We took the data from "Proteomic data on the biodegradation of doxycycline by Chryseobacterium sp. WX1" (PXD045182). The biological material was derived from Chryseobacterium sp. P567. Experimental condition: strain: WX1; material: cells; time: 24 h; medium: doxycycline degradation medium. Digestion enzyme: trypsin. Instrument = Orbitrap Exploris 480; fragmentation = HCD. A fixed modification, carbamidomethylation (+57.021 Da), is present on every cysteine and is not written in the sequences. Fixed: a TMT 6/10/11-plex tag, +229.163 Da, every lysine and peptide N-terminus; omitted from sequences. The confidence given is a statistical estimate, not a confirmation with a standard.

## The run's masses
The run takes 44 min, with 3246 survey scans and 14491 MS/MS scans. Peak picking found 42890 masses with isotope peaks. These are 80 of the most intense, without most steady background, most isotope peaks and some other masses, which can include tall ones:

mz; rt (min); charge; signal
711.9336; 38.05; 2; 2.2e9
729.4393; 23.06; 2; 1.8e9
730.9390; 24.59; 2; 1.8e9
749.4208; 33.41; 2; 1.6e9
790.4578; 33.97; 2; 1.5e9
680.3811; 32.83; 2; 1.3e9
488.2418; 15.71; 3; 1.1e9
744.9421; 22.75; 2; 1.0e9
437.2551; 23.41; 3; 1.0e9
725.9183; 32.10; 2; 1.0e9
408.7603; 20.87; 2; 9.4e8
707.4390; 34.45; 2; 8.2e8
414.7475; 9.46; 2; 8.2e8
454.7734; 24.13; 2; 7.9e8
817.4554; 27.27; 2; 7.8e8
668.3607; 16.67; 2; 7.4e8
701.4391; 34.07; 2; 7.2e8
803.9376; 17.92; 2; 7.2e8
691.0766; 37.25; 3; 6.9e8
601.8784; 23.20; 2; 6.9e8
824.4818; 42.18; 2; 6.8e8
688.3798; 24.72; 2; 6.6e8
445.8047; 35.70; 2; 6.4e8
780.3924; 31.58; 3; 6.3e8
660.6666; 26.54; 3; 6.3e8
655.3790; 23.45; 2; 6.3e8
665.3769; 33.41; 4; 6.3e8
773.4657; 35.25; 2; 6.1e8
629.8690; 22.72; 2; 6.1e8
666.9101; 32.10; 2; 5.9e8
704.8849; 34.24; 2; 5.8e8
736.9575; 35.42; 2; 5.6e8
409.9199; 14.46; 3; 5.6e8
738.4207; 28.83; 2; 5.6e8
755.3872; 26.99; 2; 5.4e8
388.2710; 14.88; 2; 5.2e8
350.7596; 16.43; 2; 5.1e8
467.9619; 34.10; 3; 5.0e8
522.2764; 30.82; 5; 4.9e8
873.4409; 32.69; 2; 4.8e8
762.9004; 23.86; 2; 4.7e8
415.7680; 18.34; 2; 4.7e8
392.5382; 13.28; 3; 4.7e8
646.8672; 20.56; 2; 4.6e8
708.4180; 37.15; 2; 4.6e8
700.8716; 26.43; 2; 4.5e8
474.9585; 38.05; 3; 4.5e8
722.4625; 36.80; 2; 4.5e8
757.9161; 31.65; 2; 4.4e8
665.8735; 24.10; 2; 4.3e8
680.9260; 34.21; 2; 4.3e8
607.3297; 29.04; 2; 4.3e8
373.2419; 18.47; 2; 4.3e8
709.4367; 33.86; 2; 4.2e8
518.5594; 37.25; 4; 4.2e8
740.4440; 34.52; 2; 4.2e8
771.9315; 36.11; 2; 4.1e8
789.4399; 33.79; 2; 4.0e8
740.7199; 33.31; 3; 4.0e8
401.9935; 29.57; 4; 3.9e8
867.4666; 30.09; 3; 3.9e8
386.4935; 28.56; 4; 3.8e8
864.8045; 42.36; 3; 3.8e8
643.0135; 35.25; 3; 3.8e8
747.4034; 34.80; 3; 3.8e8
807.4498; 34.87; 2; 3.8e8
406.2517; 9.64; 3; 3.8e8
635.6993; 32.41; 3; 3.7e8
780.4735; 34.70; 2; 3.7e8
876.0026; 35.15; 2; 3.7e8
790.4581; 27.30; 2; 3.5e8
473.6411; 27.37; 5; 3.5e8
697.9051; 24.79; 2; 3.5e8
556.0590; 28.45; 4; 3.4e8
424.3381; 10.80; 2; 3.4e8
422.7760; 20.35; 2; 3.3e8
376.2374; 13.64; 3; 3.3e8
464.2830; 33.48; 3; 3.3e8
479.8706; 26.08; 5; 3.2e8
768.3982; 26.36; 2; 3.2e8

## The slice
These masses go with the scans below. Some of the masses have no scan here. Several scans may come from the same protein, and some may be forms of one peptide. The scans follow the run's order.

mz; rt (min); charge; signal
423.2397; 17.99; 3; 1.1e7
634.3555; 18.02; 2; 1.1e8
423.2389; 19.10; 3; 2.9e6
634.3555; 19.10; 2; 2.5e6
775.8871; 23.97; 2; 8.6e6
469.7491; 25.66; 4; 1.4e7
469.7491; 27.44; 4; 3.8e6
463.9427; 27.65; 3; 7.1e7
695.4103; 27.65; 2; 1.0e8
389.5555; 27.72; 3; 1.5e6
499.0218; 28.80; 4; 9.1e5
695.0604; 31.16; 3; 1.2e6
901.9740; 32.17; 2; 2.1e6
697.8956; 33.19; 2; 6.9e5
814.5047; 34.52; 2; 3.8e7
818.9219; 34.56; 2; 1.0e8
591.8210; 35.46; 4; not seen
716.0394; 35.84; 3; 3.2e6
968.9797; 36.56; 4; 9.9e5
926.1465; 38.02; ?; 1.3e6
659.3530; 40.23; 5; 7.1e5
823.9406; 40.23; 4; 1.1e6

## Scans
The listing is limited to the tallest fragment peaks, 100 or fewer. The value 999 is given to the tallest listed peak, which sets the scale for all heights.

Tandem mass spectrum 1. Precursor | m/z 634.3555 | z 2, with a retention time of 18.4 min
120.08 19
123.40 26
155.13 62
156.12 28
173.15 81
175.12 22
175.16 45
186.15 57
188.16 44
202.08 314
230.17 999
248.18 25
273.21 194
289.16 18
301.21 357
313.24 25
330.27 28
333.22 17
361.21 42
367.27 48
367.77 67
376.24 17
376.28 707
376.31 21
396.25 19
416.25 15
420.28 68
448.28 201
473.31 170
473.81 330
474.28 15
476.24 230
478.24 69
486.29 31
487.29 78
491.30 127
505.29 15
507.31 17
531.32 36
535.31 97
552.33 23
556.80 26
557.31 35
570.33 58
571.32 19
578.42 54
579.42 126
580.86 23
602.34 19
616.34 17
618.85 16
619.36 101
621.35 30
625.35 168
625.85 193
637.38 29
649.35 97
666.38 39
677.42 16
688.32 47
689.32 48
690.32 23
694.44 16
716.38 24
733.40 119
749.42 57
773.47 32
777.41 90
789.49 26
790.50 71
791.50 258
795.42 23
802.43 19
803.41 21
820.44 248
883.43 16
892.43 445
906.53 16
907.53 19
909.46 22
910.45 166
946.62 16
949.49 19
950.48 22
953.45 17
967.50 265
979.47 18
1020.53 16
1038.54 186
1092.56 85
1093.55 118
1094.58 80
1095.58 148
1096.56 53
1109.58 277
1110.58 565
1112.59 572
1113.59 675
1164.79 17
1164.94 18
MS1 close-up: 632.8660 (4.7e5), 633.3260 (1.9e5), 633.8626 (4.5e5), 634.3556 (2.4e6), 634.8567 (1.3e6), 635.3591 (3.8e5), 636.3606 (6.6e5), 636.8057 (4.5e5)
Putative peptide: AFSNQDK (0.99)
Protein: Dipeptidyl-peptidase (EU348_11795, A0A411DN70, Chryseobacterium indologenes)
Interpreted peaks:
120.08  imm(F)
230.17  whole tag
273.21  a1
301.21  b1
376.28  y1
420.28  a2
448.28  b2
474.28  y2-NH3
491.30  y2
507.31  a3
535.31  b3
602.34  y3-NH3
619.36  y3
621.35  a4
625.35  precursor-H2O²⁺
625.85  precursor-NH3²⁺
649.35  b4
716.38  y4-NH3
733.40  y4
749.42  a5
777.41  b5
802.43  y5-H2O
803.41  y5-NH3
820.44  y5
892.43  b6
949.49  y6-H2O
950.48  y6-NH3
967.50  y6

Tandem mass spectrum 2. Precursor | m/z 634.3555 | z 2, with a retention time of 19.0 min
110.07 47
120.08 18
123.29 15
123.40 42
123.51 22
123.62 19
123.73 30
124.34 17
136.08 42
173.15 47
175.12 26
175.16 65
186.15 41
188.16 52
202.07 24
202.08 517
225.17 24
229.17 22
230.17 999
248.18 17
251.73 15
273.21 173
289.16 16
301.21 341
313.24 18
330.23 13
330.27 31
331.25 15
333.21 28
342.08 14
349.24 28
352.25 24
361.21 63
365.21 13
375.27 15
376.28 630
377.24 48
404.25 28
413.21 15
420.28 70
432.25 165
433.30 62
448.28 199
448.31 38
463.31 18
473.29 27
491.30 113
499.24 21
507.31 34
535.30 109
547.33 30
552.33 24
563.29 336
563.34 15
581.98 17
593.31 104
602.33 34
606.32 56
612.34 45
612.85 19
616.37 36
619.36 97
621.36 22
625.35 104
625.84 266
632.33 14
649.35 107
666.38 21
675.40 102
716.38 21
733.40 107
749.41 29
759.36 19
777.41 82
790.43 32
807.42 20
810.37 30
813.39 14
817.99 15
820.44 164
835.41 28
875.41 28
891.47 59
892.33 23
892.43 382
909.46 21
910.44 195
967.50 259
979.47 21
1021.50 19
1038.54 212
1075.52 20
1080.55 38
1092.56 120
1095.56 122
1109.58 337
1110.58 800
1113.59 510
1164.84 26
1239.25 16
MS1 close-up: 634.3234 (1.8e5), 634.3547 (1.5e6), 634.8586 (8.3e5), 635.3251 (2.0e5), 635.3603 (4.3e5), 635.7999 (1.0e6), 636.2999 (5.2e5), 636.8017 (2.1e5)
Same precursor as scan 1. Shared peaks include that scan's b5, b6, y1, y2, y3, y4, y5 and y6.
Putative peptide: AFSNQDK (0.99)
Protein: Dipeptidyl-peptidase (EU348_11795, A0A411DN70, Chryseobacterium indologenes)
Interpreted peaks:
120.08  imm(F)
230.17  whole tag
273.21  a1
301.21  b1
376.28  y1
420.28  a2
448.28  b2
473.29  y2-H2O
491.30  y2
507.31  a3
535.30  b3
602.33  y3-NH3
619.36  y3
621.36  a4
625.35  precursor-H2O²⁺
625.84  precursor-NH3²⁺
632.33  b4-NH3
649.35  b4
716.38  y4-NH3
733.40  y4
749.41  a5
777.41  b5
820.44  y5
875.41  b6-NH3
892.43  b6
967.50  y6

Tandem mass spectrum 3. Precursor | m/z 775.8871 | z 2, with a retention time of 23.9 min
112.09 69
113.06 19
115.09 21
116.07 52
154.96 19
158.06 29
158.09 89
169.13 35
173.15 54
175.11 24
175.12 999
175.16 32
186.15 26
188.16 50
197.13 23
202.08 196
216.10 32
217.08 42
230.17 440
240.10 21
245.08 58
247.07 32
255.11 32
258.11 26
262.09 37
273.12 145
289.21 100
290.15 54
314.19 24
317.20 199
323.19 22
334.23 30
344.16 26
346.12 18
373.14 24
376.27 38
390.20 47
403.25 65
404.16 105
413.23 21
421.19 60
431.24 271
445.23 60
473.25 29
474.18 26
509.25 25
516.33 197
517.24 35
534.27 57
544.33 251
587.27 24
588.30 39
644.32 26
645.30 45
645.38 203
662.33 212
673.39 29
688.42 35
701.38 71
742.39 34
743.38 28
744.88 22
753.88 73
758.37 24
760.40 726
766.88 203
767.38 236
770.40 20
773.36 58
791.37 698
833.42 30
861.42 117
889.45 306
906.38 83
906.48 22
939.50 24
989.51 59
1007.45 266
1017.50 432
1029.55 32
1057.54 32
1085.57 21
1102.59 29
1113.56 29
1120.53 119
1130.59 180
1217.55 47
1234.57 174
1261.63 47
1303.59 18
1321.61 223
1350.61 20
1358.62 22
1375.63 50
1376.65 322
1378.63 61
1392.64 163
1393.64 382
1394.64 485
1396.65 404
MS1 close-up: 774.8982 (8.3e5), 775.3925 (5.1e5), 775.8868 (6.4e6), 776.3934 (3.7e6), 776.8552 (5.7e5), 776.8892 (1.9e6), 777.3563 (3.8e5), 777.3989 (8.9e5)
Putative peptide: SNITDEQLMDR (0.99)
Protein: Beta-glucosidase (EU348_03060, A0A411DII1, Chryseobacterium indologenes)
Interpreted peaks:
112.09  imm(R-NH3)
158.09  y1-NH3
175.12  y1
217.08  int TD
230.17  whole tag
240.10  int EQ-H2O
245.08  int DE
247.07  int MD
258.11  int EQ
273.12  y2-NH3
289.21  a1
290.15  y2
317.20  b1
346.12  int TDE
373.14  int DEQ
403.25  a2
404.16  y3-NH3
413.23  b2-H2O
421.19  y3
431.24  b2
474.18  int TDEQ
516.33  a3
517.24  y4-NH3
534.27  y4
544.33  b3
644.32  y5-H2O
645.30  y5-NH3
645.38  b4
662.33  y5
742.39  b5-H2O
743.38  b5-NH3
760.40  b5
766.88  precursor-H2O²⁺
767.38  precursor-NH3²⁺
773.36  y6-H2O
791.37  y6
889.45  b6
989.51  a7
1007.45  y8
1017.50  b7
1102.59  a8
1113.56  b8-NH3
1120.53  y9
1130.59  b8
1217.55  y10-NH3
1234.57  y10
1261.63  b9
1376.65  b10

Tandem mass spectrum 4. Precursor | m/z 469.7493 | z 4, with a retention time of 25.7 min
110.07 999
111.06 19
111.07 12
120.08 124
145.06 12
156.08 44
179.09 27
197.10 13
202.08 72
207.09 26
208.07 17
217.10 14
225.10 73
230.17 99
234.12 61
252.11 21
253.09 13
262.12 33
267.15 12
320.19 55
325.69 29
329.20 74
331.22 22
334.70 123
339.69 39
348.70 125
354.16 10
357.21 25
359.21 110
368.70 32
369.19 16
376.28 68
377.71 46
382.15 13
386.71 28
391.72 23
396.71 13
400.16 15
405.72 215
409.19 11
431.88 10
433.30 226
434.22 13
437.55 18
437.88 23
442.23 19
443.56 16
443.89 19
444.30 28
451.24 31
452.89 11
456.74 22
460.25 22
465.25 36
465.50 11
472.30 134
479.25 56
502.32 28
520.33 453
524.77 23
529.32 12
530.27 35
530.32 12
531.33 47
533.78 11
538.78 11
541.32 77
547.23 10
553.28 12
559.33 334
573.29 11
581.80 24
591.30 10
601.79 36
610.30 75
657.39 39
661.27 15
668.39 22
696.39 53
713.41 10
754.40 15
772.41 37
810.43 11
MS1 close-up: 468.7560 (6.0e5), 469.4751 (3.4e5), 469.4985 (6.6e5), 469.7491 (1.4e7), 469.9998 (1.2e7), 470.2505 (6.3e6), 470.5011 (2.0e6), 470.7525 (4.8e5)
Putative peptide: ELSHNFFN(deam)HSGK (0.99)
Protein: Transcriptional regulator (EU348_21600, A0A411DT96, Chryseobacterium indologenes)
Interpreted peaks:
110.07  imm(H)
120.08  imm(F)
145.06  int SG
197.10  int SH-CO
207.09  int SH-H2O
225.10  int SH
230.17  whole tag
234.12  int NF-CO
252.11  int HN
253.09  int N(deam)H
262.12  int NF
320.19  y4-H2O²⁺
329.20  y4²⁺
331.22  a1
339.69  b4-H2O²⁺
348.70  b4²⁺
359.21  b1
376.28  y1
377.71  y5-H2O²⁺
386.71  y5²⁺
396.71  b5-H2O²⁺
400.16  int FN(deam)H
405.72  b5²⁺
409.19  int NFF
433.30  y2
444.30  a2
451.24  y6-H2O²⁺
452.89  b9³⁺
460.25  y6²⁺
472.30  b2
479.25  b6²⁺
502.32  y3-H2O
520.33  y3
524.77  y7-H2O²⁺
531.33  a3
533.78  y7²⁺
541.32  b3-H2O
547.23  int FFN(deam)H
559.33  b3
581.80  y8-H2O²⁺
601.79  b8-NH3²⁺
610.30  b8²⁺
657.39  y4
668.39  a4
696.39  b4
754.40  y5-H2O
772.41  y5
810.43  b5

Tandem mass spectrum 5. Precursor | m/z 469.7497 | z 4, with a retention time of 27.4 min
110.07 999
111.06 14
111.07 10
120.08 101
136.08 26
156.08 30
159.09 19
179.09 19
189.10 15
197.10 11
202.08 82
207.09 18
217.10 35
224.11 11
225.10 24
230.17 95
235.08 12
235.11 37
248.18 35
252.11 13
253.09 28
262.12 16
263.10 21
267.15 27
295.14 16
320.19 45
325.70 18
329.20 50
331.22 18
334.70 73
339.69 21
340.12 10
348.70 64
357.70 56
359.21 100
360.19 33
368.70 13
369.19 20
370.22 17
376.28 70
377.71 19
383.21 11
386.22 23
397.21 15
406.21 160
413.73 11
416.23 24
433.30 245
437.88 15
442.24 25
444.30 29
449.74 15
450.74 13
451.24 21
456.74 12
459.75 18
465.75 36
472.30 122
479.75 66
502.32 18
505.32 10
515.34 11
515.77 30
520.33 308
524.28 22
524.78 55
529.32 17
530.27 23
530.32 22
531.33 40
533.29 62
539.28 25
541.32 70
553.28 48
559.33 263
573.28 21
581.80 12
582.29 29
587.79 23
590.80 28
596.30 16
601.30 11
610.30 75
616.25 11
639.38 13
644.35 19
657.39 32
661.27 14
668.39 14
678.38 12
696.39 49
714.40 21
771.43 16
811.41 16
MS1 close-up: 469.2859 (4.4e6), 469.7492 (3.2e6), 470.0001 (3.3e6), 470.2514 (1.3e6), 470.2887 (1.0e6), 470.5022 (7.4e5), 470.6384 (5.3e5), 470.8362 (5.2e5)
Same precursor as scan 4, but 2 min later. A modification may sit on another residue here, which would move the fragments between the two sites. Recurring here: scan 4's b4, b4²⁺, b8²⁺, y1, y2, y3, y4 and y4²⁺.
Putative peptide: ELSHN(deam)FFNHSGK (0.99)
Protein: Transcriptional regulator (EU348_21600, A0A411DT96, Chryseobacterium indologenes)
Interpreted peaks:
110.07  imm(H)
120.08  imm(F)
197.10  int SH-CO
207.09  int SH-H2O
224.11  int NH-CO
225.10  int SH
230.17  whole tag
235.11  int N(deam)F-CO
252.11  int NH
253.09  int HN(deam)
262.12  int FN
263.10  int N(deam)F
267.15  int FF-CO
295.14  int FF
320.19  y4-H2O²⁺
329.20  y4²⁺
331.22  a1
339.69  b4-H2O²⁺
340.12  int SHN(deam)
348.70  b4²⁺
359.21  b1
376.28  y1
377.71  y5-NH3²⁺
386.22  y5²⁺
397.21  b5-H2O²⁺
406.21  b5²⁺
433.30  y2
444.30  a2
450.74  y6-H2O²⁺
451.24  y6-NH3²⁺
459.75  y6²⁺
472.30  b2
479.75  b6²⁺
502.32  y3-H2O
520.33  y3
524.28  y7-H2O²⁺
524.78  y7-NH3²⁺
531.33  a3
533.29  y7²⁺
541.32  b3-H2O
553.28  b7²⁺
559.33  b3
581.80  y8-H2O²⁺
582.29  y8-NH3²⁺
590.80  y8²⁺
601.30  b8-H2O²⁺
610.30  b8²⁺
639.38  y4-H2O
657.39  y4
668.39  a4
678.38  b4-H2O
696.39  b4
771.43  y5
811.41  b5

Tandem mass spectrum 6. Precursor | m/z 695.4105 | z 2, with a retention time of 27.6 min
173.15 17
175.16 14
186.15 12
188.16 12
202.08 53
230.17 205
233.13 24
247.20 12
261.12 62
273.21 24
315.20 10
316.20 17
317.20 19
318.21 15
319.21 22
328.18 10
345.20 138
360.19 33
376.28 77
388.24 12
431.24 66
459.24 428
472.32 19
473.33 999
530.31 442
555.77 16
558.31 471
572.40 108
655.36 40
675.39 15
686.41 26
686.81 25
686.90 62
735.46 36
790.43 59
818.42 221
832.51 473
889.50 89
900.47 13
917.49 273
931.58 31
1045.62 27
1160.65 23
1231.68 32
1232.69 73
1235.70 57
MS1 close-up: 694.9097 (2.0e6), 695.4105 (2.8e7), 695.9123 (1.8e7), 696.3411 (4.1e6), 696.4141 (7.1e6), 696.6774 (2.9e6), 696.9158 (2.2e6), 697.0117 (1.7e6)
Putative peptide: DNVPYVPK (0.99)
Protein: Dipeptidyl-peptidase (EU348_11795, A0A411DN70, Chryseobacterium indologenes)
Interpreted peaks:
230.17  whole tag
233.13  int PY-CO
261.12  int PY
317.20  a1
345.20  b1
360.19  int VPY
376.28  y1
431.24  a2
459.24  b2
473.33  y2
530.31  a3
558.31  b3
572.40  y3
655.36  b4
686.41  precursor-H2O²⁺
686.90  precursor-NH3²⁺
735.46  y4
790.43  a5
818.42  b5
832.51  y5
889.50  a6
900.47  b6-NH3
917.49  b6
931.58  y6
1045.62  y7

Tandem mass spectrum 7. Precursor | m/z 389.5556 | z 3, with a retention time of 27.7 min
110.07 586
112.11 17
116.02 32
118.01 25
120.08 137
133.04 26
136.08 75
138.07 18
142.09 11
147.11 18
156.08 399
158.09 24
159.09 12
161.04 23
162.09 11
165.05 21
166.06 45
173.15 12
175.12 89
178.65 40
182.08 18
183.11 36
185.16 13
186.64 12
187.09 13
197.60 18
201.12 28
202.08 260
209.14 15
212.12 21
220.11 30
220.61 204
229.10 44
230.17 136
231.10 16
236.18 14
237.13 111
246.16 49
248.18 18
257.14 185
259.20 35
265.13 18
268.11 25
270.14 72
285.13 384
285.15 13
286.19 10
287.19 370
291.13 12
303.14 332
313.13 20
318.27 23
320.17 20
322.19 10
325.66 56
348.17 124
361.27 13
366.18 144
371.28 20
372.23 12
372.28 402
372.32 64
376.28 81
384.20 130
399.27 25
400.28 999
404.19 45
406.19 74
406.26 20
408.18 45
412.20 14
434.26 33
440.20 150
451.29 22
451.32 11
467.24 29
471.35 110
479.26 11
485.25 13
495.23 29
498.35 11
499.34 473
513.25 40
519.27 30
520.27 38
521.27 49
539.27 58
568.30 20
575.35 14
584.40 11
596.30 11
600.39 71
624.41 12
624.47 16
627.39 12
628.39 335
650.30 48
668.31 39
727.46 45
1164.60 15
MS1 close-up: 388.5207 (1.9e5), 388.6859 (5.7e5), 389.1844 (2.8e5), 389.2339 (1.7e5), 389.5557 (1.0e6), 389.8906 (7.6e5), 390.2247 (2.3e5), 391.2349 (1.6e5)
Putative peptide: GLVEVHFH (0.99)
Protein: tRNA (guanine-N(1)-)-methyltransferase (trmD, A0A411DKG8, Chryseobacterium indologenes)
Interpreted peaks:
110.07  imm(H)
120.08  imm(F)
138.07  y1-H2O
156.08  y1
209.14  int VH-CO
220.61  y3²⁺
230.17  whole tag
237.13  int VH
259.20  a1
270.14  y4²⁺
285.13  y2-H2O
287.19  b1
303.14  y2
325.66  y5-H2O²⁺
348.17  int EVH-H2O
366.18  int EVH
372.28  a2
384.20  int VHF
400.28  b2
440.20  y3
471.35  a3
499.34  b3
513.25  int EVHF
539.27  y4
600.39  a4
628.39  b4
650.30  y5-H2O
668.31  y5
727.46  b5

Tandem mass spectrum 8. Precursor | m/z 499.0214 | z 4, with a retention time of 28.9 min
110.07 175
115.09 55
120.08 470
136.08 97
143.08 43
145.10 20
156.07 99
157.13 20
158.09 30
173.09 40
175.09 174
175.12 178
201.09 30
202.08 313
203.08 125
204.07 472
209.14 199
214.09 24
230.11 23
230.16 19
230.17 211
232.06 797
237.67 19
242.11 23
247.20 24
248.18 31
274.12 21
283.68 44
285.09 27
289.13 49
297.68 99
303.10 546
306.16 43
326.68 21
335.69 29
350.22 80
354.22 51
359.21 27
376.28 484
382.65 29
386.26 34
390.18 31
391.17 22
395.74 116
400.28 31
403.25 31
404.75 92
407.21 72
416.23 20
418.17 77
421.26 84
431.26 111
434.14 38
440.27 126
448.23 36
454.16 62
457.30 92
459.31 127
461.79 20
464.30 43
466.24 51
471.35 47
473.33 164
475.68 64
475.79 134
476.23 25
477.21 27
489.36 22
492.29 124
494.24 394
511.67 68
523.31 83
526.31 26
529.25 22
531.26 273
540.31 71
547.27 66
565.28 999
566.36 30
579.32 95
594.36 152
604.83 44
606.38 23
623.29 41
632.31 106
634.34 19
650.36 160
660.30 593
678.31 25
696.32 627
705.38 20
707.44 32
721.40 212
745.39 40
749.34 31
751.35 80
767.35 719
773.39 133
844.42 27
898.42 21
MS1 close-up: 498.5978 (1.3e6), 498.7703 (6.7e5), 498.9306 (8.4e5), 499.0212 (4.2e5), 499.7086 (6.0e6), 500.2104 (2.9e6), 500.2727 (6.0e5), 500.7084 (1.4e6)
Putative peptide: INHLTAAEENFM(ox)K isolated at M+1 (0.99)
Protein: Transcriptional regulator (EU348_21600, A0A411DT96, Chryseobacterium indologenes)
Interpreted peaks:
110.07  imm(H)
120.08  imm(F)
230.17  whole tag
297.68  b3²⁺
335.69  y3²⁺
354.22  b4²⁺
376.28  y1
395.74  b5-H2O²⁺
404.75  b5²⁺
431.26  b6-H2O²⁺
440.27  b6²⁺
448.23  y5-H2O²⁺
457.30  b2
459.31  y2-CH4SO
475.79  b7²⁺
523.31  y2
540.31  b8²⁺
566.36  a3
594.36  b3
604.83  b9²⁺
606.38  y3-CH4SO
707.44  b4

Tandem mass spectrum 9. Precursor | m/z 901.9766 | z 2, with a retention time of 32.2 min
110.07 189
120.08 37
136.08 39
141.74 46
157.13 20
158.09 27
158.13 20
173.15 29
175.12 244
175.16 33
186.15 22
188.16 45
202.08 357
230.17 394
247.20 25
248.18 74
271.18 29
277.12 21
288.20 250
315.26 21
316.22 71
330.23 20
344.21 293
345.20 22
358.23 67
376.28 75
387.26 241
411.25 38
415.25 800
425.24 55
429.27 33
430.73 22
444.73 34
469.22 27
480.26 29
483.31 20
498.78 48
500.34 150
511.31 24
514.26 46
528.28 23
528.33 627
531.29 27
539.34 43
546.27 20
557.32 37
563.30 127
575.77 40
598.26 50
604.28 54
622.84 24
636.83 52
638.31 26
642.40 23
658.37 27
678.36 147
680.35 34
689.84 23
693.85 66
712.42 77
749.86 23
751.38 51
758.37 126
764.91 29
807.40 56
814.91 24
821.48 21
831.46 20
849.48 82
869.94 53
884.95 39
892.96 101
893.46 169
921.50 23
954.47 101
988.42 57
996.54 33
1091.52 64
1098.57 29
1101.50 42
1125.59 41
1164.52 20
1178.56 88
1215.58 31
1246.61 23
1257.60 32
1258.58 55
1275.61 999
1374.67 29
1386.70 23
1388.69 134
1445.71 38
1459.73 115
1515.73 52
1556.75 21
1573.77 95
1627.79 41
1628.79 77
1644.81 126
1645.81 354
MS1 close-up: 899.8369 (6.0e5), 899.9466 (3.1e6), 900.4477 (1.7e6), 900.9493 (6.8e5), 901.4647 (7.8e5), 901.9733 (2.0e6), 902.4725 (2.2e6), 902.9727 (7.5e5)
Putative peptide: NALPSHFEFNEIR (0.99)
Protein: AAA family ATPase (AOB46_07335, A0A0N0IX90, Chryseobacterium indologenes)
Interpreted peaks:
110.07  imm(H)
120.08  imm(F)
158.09  y1-NH3
175.12  y1
230.17  whole tag
271.18  y2-NH3
277.12  int FE
288.20  y2
316.22  a1
344.21  b1
387.26  a2
415.25  b2
425.24  b6²⁺
469.22  int PSHF
498.78  b7²⁺
500.34  a3
511.31  b3-NH3
514.26  y4-NH3
528.33  b3
531.29  y4
546.27  y8²⁺
563.30  b8²⁺
598.26  int PSHFE
636.83  b9²⁺
638.31  y10²⁺
678.36  y5
693.85  b10²⁺
712.42  b5
749.86  b11-NH3²⁺
758.37  b11²⁺
807.40  y6
814.91  b12²⁺
821.48  a6
831.46  b6-H2O
849.48  b6
892.96  precursor-H2O²⁺
893.46  precursor-NH3²⁺
954.47  y7
996.54  b7
1091.52  y8
1125.59  b8
1178.56  y9
1257.60  y10-H2O
1258.58  y10-NH3
1275.61  y10
1386.70  b10
1388.69  y11
1459.73  y12
1515.73  b11

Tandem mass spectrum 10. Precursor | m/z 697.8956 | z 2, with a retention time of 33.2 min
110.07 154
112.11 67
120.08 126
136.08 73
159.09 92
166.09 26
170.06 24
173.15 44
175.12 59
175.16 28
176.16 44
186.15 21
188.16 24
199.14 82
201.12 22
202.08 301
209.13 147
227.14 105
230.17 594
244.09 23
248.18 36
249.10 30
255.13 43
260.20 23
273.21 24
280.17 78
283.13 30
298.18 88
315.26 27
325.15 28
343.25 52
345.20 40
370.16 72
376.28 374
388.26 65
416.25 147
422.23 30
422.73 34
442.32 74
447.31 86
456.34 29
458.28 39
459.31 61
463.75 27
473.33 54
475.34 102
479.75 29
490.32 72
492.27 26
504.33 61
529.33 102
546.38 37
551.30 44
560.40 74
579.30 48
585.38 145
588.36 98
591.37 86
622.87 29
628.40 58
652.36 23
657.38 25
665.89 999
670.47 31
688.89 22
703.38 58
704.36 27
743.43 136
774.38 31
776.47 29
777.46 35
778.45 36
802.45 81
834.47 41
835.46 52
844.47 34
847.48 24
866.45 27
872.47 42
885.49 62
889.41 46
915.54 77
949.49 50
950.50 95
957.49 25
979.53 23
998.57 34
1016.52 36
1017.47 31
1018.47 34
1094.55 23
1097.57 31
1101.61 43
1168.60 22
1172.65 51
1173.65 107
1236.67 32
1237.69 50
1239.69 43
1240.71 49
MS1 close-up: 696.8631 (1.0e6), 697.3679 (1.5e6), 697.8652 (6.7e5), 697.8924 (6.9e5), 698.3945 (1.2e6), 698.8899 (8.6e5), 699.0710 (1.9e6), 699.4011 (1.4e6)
Putative peptide: WIVDEM(ox)K (0.55); or WLVDEM(ox)K (0.30)
Mass alone cannot separate the I and L versions.
Protein: Dipeptidyl-peptidase (EU348_11795, A0A411DN70, Chryseobacterium indologenes)
Interpreted peaks for the leading candidate:
159.09  imm(W)
230.17  whole tag
376.28  y1
388.26  a1
416.25  b1
459.31  y2-CH4SO
529.33  b2
588.36  y3-CH4SO
628.40  b3
652.36  y3
665.89  precursor-CH4SO²⁺
688.89  precursor-H2O²⁺
703.38  y4-CH4SO
743.43  b4
802.45  y5-CH4SO
844.47  a5
866.45  y5
872.47  b5
915.54  y6-CH4SO
979.53  y6

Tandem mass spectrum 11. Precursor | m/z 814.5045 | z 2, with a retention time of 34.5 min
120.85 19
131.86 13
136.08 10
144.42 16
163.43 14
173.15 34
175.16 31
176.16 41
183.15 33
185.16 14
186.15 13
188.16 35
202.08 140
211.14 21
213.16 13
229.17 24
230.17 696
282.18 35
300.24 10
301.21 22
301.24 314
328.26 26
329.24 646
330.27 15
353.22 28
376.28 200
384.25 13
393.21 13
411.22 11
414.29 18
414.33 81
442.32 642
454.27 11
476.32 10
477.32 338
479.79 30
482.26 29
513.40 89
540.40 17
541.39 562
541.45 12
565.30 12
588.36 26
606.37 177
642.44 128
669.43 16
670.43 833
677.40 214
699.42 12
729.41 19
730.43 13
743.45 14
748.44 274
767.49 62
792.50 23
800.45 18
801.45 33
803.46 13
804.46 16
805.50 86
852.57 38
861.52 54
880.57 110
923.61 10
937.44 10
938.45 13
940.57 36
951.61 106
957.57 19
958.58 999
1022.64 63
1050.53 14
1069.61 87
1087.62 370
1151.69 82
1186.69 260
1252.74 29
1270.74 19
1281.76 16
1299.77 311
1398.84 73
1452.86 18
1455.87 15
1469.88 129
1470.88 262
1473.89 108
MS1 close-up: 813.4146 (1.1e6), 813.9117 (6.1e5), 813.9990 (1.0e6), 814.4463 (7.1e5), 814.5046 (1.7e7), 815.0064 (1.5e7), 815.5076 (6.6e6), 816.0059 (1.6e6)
Putative peptide: VLVEPIAAETK (0.99)
Protein: Co-chaperonin GroES (groES, A0A1Z3W4N7, Chryseobacterium indologenes)
Interpreted peaks:
183.15  int PI-CO
185.16  int LV-CO
211.14  int PI
213.16  int LV
230.17  whole tag
282.18  int PIA
301.24  a1
329.24  b1
353.22  int PIAA
376.28  y1
411.22  int EPIA
414.33  a2
442.32  b2
477.32  y2
479.79  y7²⁺
482.26  int PIAAE
513.40  a3
541.39  b3
588.36  y3-H2O
606.37  y3
642.44  a4
670.43  b4
677.40  y4
730.43  y5-H2O
748.44  y5
767.49  b5
805.50  precursor-H2O²⁺
852.57  a6
861.52  y6
880.57  b6
923.61  a7
940.57  y7-H2O
951.61  b7
958.58  y7
1022.64  b8
1069.61  y8-H2O
1087.62  y8
1151.69  b9
1186.69  y9
1252.74  b10
1281.76  y10-H2O
1299.77  y10

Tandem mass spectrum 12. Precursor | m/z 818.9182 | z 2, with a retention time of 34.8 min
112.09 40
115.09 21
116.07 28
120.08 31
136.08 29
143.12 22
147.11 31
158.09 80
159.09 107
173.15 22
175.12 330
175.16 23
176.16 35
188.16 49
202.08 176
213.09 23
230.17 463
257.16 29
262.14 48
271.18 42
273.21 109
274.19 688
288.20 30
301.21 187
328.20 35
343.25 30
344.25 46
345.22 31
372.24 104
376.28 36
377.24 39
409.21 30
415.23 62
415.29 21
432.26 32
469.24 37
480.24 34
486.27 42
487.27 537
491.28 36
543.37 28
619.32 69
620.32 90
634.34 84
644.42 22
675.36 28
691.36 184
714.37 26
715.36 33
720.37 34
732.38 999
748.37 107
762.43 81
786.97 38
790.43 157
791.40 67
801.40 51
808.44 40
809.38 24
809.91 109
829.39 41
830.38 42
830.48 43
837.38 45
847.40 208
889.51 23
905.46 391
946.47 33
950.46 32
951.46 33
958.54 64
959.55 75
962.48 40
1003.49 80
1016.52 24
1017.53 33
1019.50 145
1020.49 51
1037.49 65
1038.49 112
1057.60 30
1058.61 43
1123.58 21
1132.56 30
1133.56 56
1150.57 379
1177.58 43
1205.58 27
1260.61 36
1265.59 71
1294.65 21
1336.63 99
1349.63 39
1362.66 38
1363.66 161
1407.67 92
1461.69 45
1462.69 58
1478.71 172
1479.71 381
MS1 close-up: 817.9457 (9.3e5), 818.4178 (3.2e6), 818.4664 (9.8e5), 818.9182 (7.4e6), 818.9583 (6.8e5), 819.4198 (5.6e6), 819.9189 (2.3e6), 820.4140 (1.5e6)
Putative peptide: FNEGCLSIPDVR isolated at M+1 (0.90)
Protein: Peptide deformylase (def, A0AAJ1R4F2, Chryseobacterium gambrini)
Interpreted peaks:
112.09  imm(R-NH3)
120.08  imm(F)
158.09  y1-NH3
175.12  y1
230.17  whole tag
257.16  y2-NH3
274.19  y2
377.24  b1
469.24  y4-NH3
486.27  y4
491.28  b2
620.32  b3
809.38  a5
809.91  precursor-NH3²⁺
837.38  b5
950.46  b6
951.46  b6 isotope
1016.52  y9
1017.53  y9 isotope
1037.49  b7
1038.49  b7 isotope
1132.56  b8-H2O
1133.56  b8-H2O isotope
1150.57  b8
1362.66  b10
1363.66  b10 isotope

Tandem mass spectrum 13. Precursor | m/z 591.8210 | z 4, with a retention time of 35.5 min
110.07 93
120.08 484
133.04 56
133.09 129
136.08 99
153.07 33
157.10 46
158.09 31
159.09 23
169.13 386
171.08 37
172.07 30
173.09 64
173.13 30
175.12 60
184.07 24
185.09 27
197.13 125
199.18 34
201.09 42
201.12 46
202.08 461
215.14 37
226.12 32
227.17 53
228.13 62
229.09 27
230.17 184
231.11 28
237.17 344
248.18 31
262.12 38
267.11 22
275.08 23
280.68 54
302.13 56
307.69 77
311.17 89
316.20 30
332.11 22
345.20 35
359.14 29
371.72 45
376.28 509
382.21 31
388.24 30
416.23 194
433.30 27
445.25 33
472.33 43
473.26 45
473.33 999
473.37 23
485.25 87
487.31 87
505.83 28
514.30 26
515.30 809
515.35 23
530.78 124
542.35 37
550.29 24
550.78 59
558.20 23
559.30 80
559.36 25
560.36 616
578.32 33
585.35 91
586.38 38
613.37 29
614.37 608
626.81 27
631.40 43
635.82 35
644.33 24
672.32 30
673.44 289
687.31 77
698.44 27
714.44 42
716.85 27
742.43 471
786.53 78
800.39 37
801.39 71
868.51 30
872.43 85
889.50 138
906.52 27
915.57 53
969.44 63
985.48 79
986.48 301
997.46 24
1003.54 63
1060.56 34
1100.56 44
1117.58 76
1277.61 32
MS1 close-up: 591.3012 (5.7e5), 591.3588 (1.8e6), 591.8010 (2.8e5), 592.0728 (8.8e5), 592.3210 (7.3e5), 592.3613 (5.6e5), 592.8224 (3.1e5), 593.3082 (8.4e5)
Putative peptide: DAVVQFNGGCTAEIISPK (0.99)
Protein: Dipeptidyl-peptidase (EU348_11795, A0A411DN70, Chryseobacterium indologenes)
Interpreted peaks:
120.08  imm(F)
133.04  imm(C(cam))
157.10  int SP-CO
172.07  int NG
173.09  int TA
173.13  int IS-CO
185.09  int SP
201.09  int AE
201.12  int IS
228.13  int VQ
229.09  int NGG
230.17  whole tag
237.17  y2²⁺
262.12  int FN
275.08  int GGC
280.68  y3²⁺
302.13  int TAE
345.20  b1
376.28  y1
388.24  a2
416.23  b2
473.33  y2
487.31  a3
515.30  b3
542.35  y3-H2O
560.36  y3
586.38  a4
614.37  b4
673.44  y4
714.44  a5
742.43  b5
786.53  y5
889.50  b6
915.57  y6
1003.54  b7
1060.56  b8
1100.56  b9-NH3
1117.58  b9
1277.61  b10

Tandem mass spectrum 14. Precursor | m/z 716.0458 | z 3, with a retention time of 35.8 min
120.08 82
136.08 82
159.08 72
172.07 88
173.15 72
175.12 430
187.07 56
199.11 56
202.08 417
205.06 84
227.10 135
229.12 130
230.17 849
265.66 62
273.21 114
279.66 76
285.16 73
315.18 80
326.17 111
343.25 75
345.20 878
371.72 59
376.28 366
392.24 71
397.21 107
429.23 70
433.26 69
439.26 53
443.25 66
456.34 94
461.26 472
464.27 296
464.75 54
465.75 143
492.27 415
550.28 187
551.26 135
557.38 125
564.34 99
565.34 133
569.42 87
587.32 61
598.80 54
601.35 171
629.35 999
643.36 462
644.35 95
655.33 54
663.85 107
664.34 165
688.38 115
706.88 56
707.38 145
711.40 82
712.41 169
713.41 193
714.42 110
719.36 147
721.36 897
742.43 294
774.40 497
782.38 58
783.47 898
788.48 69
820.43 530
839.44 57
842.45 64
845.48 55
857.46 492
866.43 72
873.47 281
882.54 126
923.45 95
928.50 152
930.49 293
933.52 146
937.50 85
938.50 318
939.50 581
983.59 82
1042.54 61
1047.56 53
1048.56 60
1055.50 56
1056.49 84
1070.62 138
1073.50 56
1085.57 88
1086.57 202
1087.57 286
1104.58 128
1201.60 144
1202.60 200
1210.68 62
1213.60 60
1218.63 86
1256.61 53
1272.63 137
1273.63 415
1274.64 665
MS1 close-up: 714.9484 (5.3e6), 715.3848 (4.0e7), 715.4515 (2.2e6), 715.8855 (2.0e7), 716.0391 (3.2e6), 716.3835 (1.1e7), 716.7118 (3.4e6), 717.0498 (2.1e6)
Putative peptide: SGSPALDANGNLVGLNFDR (0.90)
Protein: Dipeptidyl-peptidase (EU348_11795, A0A411DN70, Chryseobacterium indologenes)
Interpreted peaks:
120.08  imm(F)
175.12  y1
230.17  whole tag
285.16  int GNL
397.21  int PALD
433.26  a3
443.25  b3-H2O
461.26  b3
551.26  y4
601.35  a5
629.35  b5
664.34  y5
721.36  y6
742.43  b6
820.43  y7
839.44  b7-H2O
857.46  b7
928.50  b8
933.52  y8
1042.54  b9
1047.56  y9
1048.56  y9 isotope
1086.57  y10-H2O
1104.58  y10
1201.60  y11-NH3
1202.60  y11-NH3 isotope
1213.60  b11
1218.63  y11
1272.63  y12-NH3

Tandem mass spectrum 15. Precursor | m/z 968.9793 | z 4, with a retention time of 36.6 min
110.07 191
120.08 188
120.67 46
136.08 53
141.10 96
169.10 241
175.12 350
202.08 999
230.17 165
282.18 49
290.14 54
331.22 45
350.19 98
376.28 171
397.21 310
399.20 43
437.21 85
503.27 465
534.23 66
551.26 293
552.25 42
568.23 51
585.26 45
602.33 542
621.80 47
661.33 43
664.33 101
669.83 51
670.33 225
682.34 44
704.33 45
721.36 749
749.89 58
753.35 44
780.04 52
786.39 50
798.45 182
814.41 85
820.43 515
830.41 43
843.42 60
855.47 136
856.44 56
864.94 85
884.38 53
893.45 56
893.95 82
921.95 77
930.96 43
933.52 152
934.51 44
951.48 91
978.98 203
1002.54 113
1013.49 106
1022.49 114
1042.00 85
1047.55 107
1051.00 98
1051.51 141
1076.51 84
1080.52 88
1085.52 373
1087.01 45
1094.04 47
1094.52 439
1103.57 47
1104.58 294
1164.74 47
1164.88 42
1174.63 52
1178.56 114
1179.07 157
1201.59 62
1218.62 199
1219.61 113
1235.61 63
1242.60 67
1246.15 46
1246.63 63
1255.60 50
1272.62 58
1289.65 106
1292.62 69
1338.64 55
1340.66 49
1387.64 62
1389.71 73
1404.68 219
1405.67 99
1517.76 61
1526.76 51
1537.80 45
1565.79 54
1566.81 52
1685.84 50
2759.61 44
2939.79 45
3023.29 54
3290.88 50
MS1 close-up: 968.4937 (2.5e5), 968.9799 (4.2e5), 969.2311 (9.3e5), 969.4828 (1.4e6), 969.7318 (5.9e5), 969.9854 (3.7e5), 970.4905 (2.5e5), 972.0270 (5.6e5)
Compared with scan 14, this peptide measures about 1726.77 Da heavier. The peaks in common include scan 14's y4, y5, y6, y7, y8, y9, y10 and y11.
Putative peptide: TGDVPVGFTATNHTTGGNSGSPALDANGNLVGLNFDR (0.99)
Protein: Dipeptidyl-peptidase (EU348_11795, A0A411DN70, Chryseobacterium indologenes)
Interpreted peaks:
110.07  imm(H)
120.08  imm(F)
141.10  int PA-CO
169.10  int PA
175.12  y1
230.17  whole tag
282.18  int PAL
290.14  y2
331.22  b1
397.21  int PALD
399.20  int NGNL
437.21  y3
503.27  b3
534.23  y4-NH3
551.26  y4
602.33  b4
664.33  y5
704.33  y6-NH3
721.36  y6
786.39  y15-NH3²⁺
798.45  b6
814.41  b14²⁺
820.43  y7
843.42  y16²⁺
855.47  b7
856.44  b15-NH3²⁺
864.94  b15²⁺
893.45  b16²⁺
893.95  b16²⁺ isotope
921.95  b17²⁺
933.52  y8
978.98  b18²⁺
1002.54  b8
1013.49  b19-H2O²⁺
1022.49  b19²⁺
1042.00  b20-H2O²⁺
1047.55  y9
1051.00  b20²⁺
1085.52  b21-H2O²⁺
1094.52  b21²⁺
1103.57  b9
1104.58  y10
1174.63  b10
1178.56  b23²⁺
1201.59  y11-NH3
1218.62  y11
1242.60  y25²⁺
1272.62  y12-NH3
1289.65  y12
1292.62  b25²⁺
1387.64  y13-NH3
1389.71  b12
1404.68  y13
1517.76  y14
1526.76  b13
1685.84  y16

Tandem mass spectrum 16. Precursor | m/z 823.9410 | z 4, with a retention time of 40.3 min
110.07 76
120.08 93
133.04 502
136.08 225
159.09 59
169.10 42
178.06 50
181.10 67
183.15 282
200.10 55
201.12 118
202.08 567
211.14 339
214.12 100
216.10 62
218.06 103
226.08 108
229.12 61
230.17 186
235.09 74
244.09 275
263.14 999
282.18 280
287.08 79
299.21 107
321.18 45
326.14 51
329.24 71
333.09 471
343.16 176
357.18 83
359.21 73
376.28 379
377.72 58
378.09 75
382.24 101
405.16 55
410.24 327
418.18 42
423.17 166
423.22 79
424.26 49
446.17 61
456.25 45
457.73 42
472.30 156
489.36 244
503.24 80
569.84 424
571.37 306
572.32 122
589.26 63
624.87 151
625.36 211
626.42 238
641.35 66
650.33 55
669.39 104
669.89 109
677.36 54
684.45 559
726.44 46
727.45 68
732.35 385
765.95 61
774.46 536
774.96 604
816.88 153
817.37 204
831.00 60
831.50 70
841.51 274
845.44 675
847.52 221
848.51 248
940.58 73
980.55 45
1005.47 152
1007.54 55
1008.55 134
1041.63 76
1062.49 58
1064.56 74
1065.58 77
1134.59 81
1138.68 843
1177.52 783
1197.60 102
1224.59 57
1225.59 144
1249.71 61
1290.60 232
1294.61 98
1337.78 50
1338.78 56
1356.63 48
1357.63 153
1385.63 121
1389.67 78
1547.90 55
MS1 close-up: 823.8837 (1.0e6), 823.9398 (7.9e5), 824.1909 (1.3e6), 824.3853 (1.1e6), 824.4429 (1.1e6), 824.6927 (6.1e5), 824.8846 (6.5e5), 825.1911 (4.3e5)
Putative peptide: VNECICGDIVNELPLAQPTVSQHLK (0.99)
Protein: Transcriptional regulator, ArsR family (SAMN05421785_11494, A0A1N7QNS4, Chryseobacterium gambrini)
Interpreted peaks:
110.07  imm(H)
133.04  imm(C(cam))
230.17  whole tag
282.18  int PLA
329.24  b1
333.09  int CGD
343.16  int VNE
357.18  int NEL
376.28  y1
410.24  int PLAQ
446.17  int ICGD
456.25  int IVNE
489.36  y2
569.84  y8²⁺
572.32  b3
624.87  y9-H2O²⁺
625.36  y9-NH3²⁺
626.42  y3
650.33  int PTVSQH
669.39  y10²⁺
669.89  y10²⁺ isotope
732.35  b4
765.95  y12-NH3²⁺
774.46  y12²⁺
774.96  y12²⁺ isotope
831.00  y13²⁺
831.50  y13²⁺ isotope
841.51  y5
845.44  b5
940.58  y6
1005.47  b6
1041.63  y7
1062.49  b7
1138.68  y8
1177.52  b8
1249.71  y9-NH3
1290.60  b9
1337.78  y10
1338.78  y10 isotope
1389.67  b10
1547.90  y12

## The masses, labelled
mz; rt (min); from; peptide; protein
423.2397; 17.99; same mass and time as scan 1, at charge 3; AFSNQDK; Dipeptidyl-peptidase (A0A411DN70)
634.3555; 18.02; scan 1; AFSNQDK; Dipeptidyl-peptidase (A0A411DN70)
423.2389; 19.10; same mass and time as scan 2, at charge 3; AFSNQDK; Dipeptidyl-peptidase (A0A411DN70)
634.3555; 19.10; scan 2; AFSNQDK; Dipeptidyl-peptidase (A0A411DN70)
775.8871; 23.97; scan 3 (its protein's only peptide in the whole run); SNITDEQLMDR; Beta-glucosidase (A0A411DII1) (rests on one peptide)
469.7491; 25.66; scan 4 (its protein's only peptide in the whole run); ELSHNFFN(deam)HSGK; Transcriptional regulator (A0A411DT96) (rests on one peptide)
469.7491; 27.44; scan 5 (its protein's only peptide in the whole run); ELSHN(deam)FFNHSGK; Transcriptional regulator (A0A411DT96) (rests on one peptide)
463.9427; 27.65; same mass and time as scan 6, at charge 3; DNVPYVPK; Dipeptidyl-peptidase (A0A411DN70)
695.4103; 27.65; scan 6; DNVPYVPK; Dipeptidyl-peptidase (A0A411DN70)
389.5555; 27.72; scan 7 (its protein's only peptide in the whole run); GLVEVHFH; trmD (rests on one peptide)
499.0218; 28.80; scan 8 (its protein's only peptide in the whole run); INHLTAAEENFM(ox)K isolated at M+1; Transcriptional regulator (A0A411DT96) (rests on one peptide)
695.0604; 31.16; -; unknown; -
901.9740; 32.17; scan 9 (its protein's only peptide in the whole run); NALPSHFEFNEIR; AAA family ATPase (A0A0N0IX90) (rests on one peptide)
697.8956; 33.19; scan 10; WIVDEM(ox)K (I or L uncertain); Dipeptidyl-peptidase (A0A411DN70)
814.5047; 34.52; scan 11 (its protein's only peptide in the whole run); VLVEPIAAETK; groES (rests on one peptide)
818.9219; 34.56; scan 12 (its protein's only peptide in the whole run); FNEGCLSIPDVR isolated at M+1; def (rests on one peptide)
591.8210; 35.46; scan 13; DAVVQFNGGCTAEIISPK; Dipeptidyl-peptidase (A0A411DN70)
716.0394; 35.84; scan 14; SGSPALDANGNLVGLNFDR; Dipeptidyl-peptidase (A0A411DN70)
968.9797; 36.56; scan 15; TGDVPVGFTATNHTTGGNSGSPALDANGNLVGLNFDR; Dipeptidyl-peptidase (A0A411DN70)
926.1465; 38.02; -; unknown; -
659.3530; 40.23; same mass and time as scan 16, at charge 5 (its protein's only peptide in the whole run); VNECICGDIVNELPLAQPTVSQHLK; Transcriptional regulator, ArsR family (A0A1N7QNS4) (rests on one peptide)
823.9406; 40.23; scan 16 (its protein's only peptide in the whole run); VNECICGDIVNELPLAQPTVSQHLK; Transcriptional regulator, ArsR family (A0A1N7QNS4) (rests on one peptide)

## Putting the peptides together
- Scans 1, 2, 6, 10, 13, 14 and 15: 6 peptides of Dipeptidyl-peptidase (EU348_11795, A0A411DN70, Chryseobacterium indologenes). These scans cover residues 58-75, 238-245, 499-505, 629-665 and 703-709 of its 712 residues.
- Scans 4, 5 and 8: 2 peptides of Transcriptional regulator (EU348_21600, A0A411DT96, Chryseobacterium indologenes). These scans cover residues 3-15 and 82-93 of its 165 residues.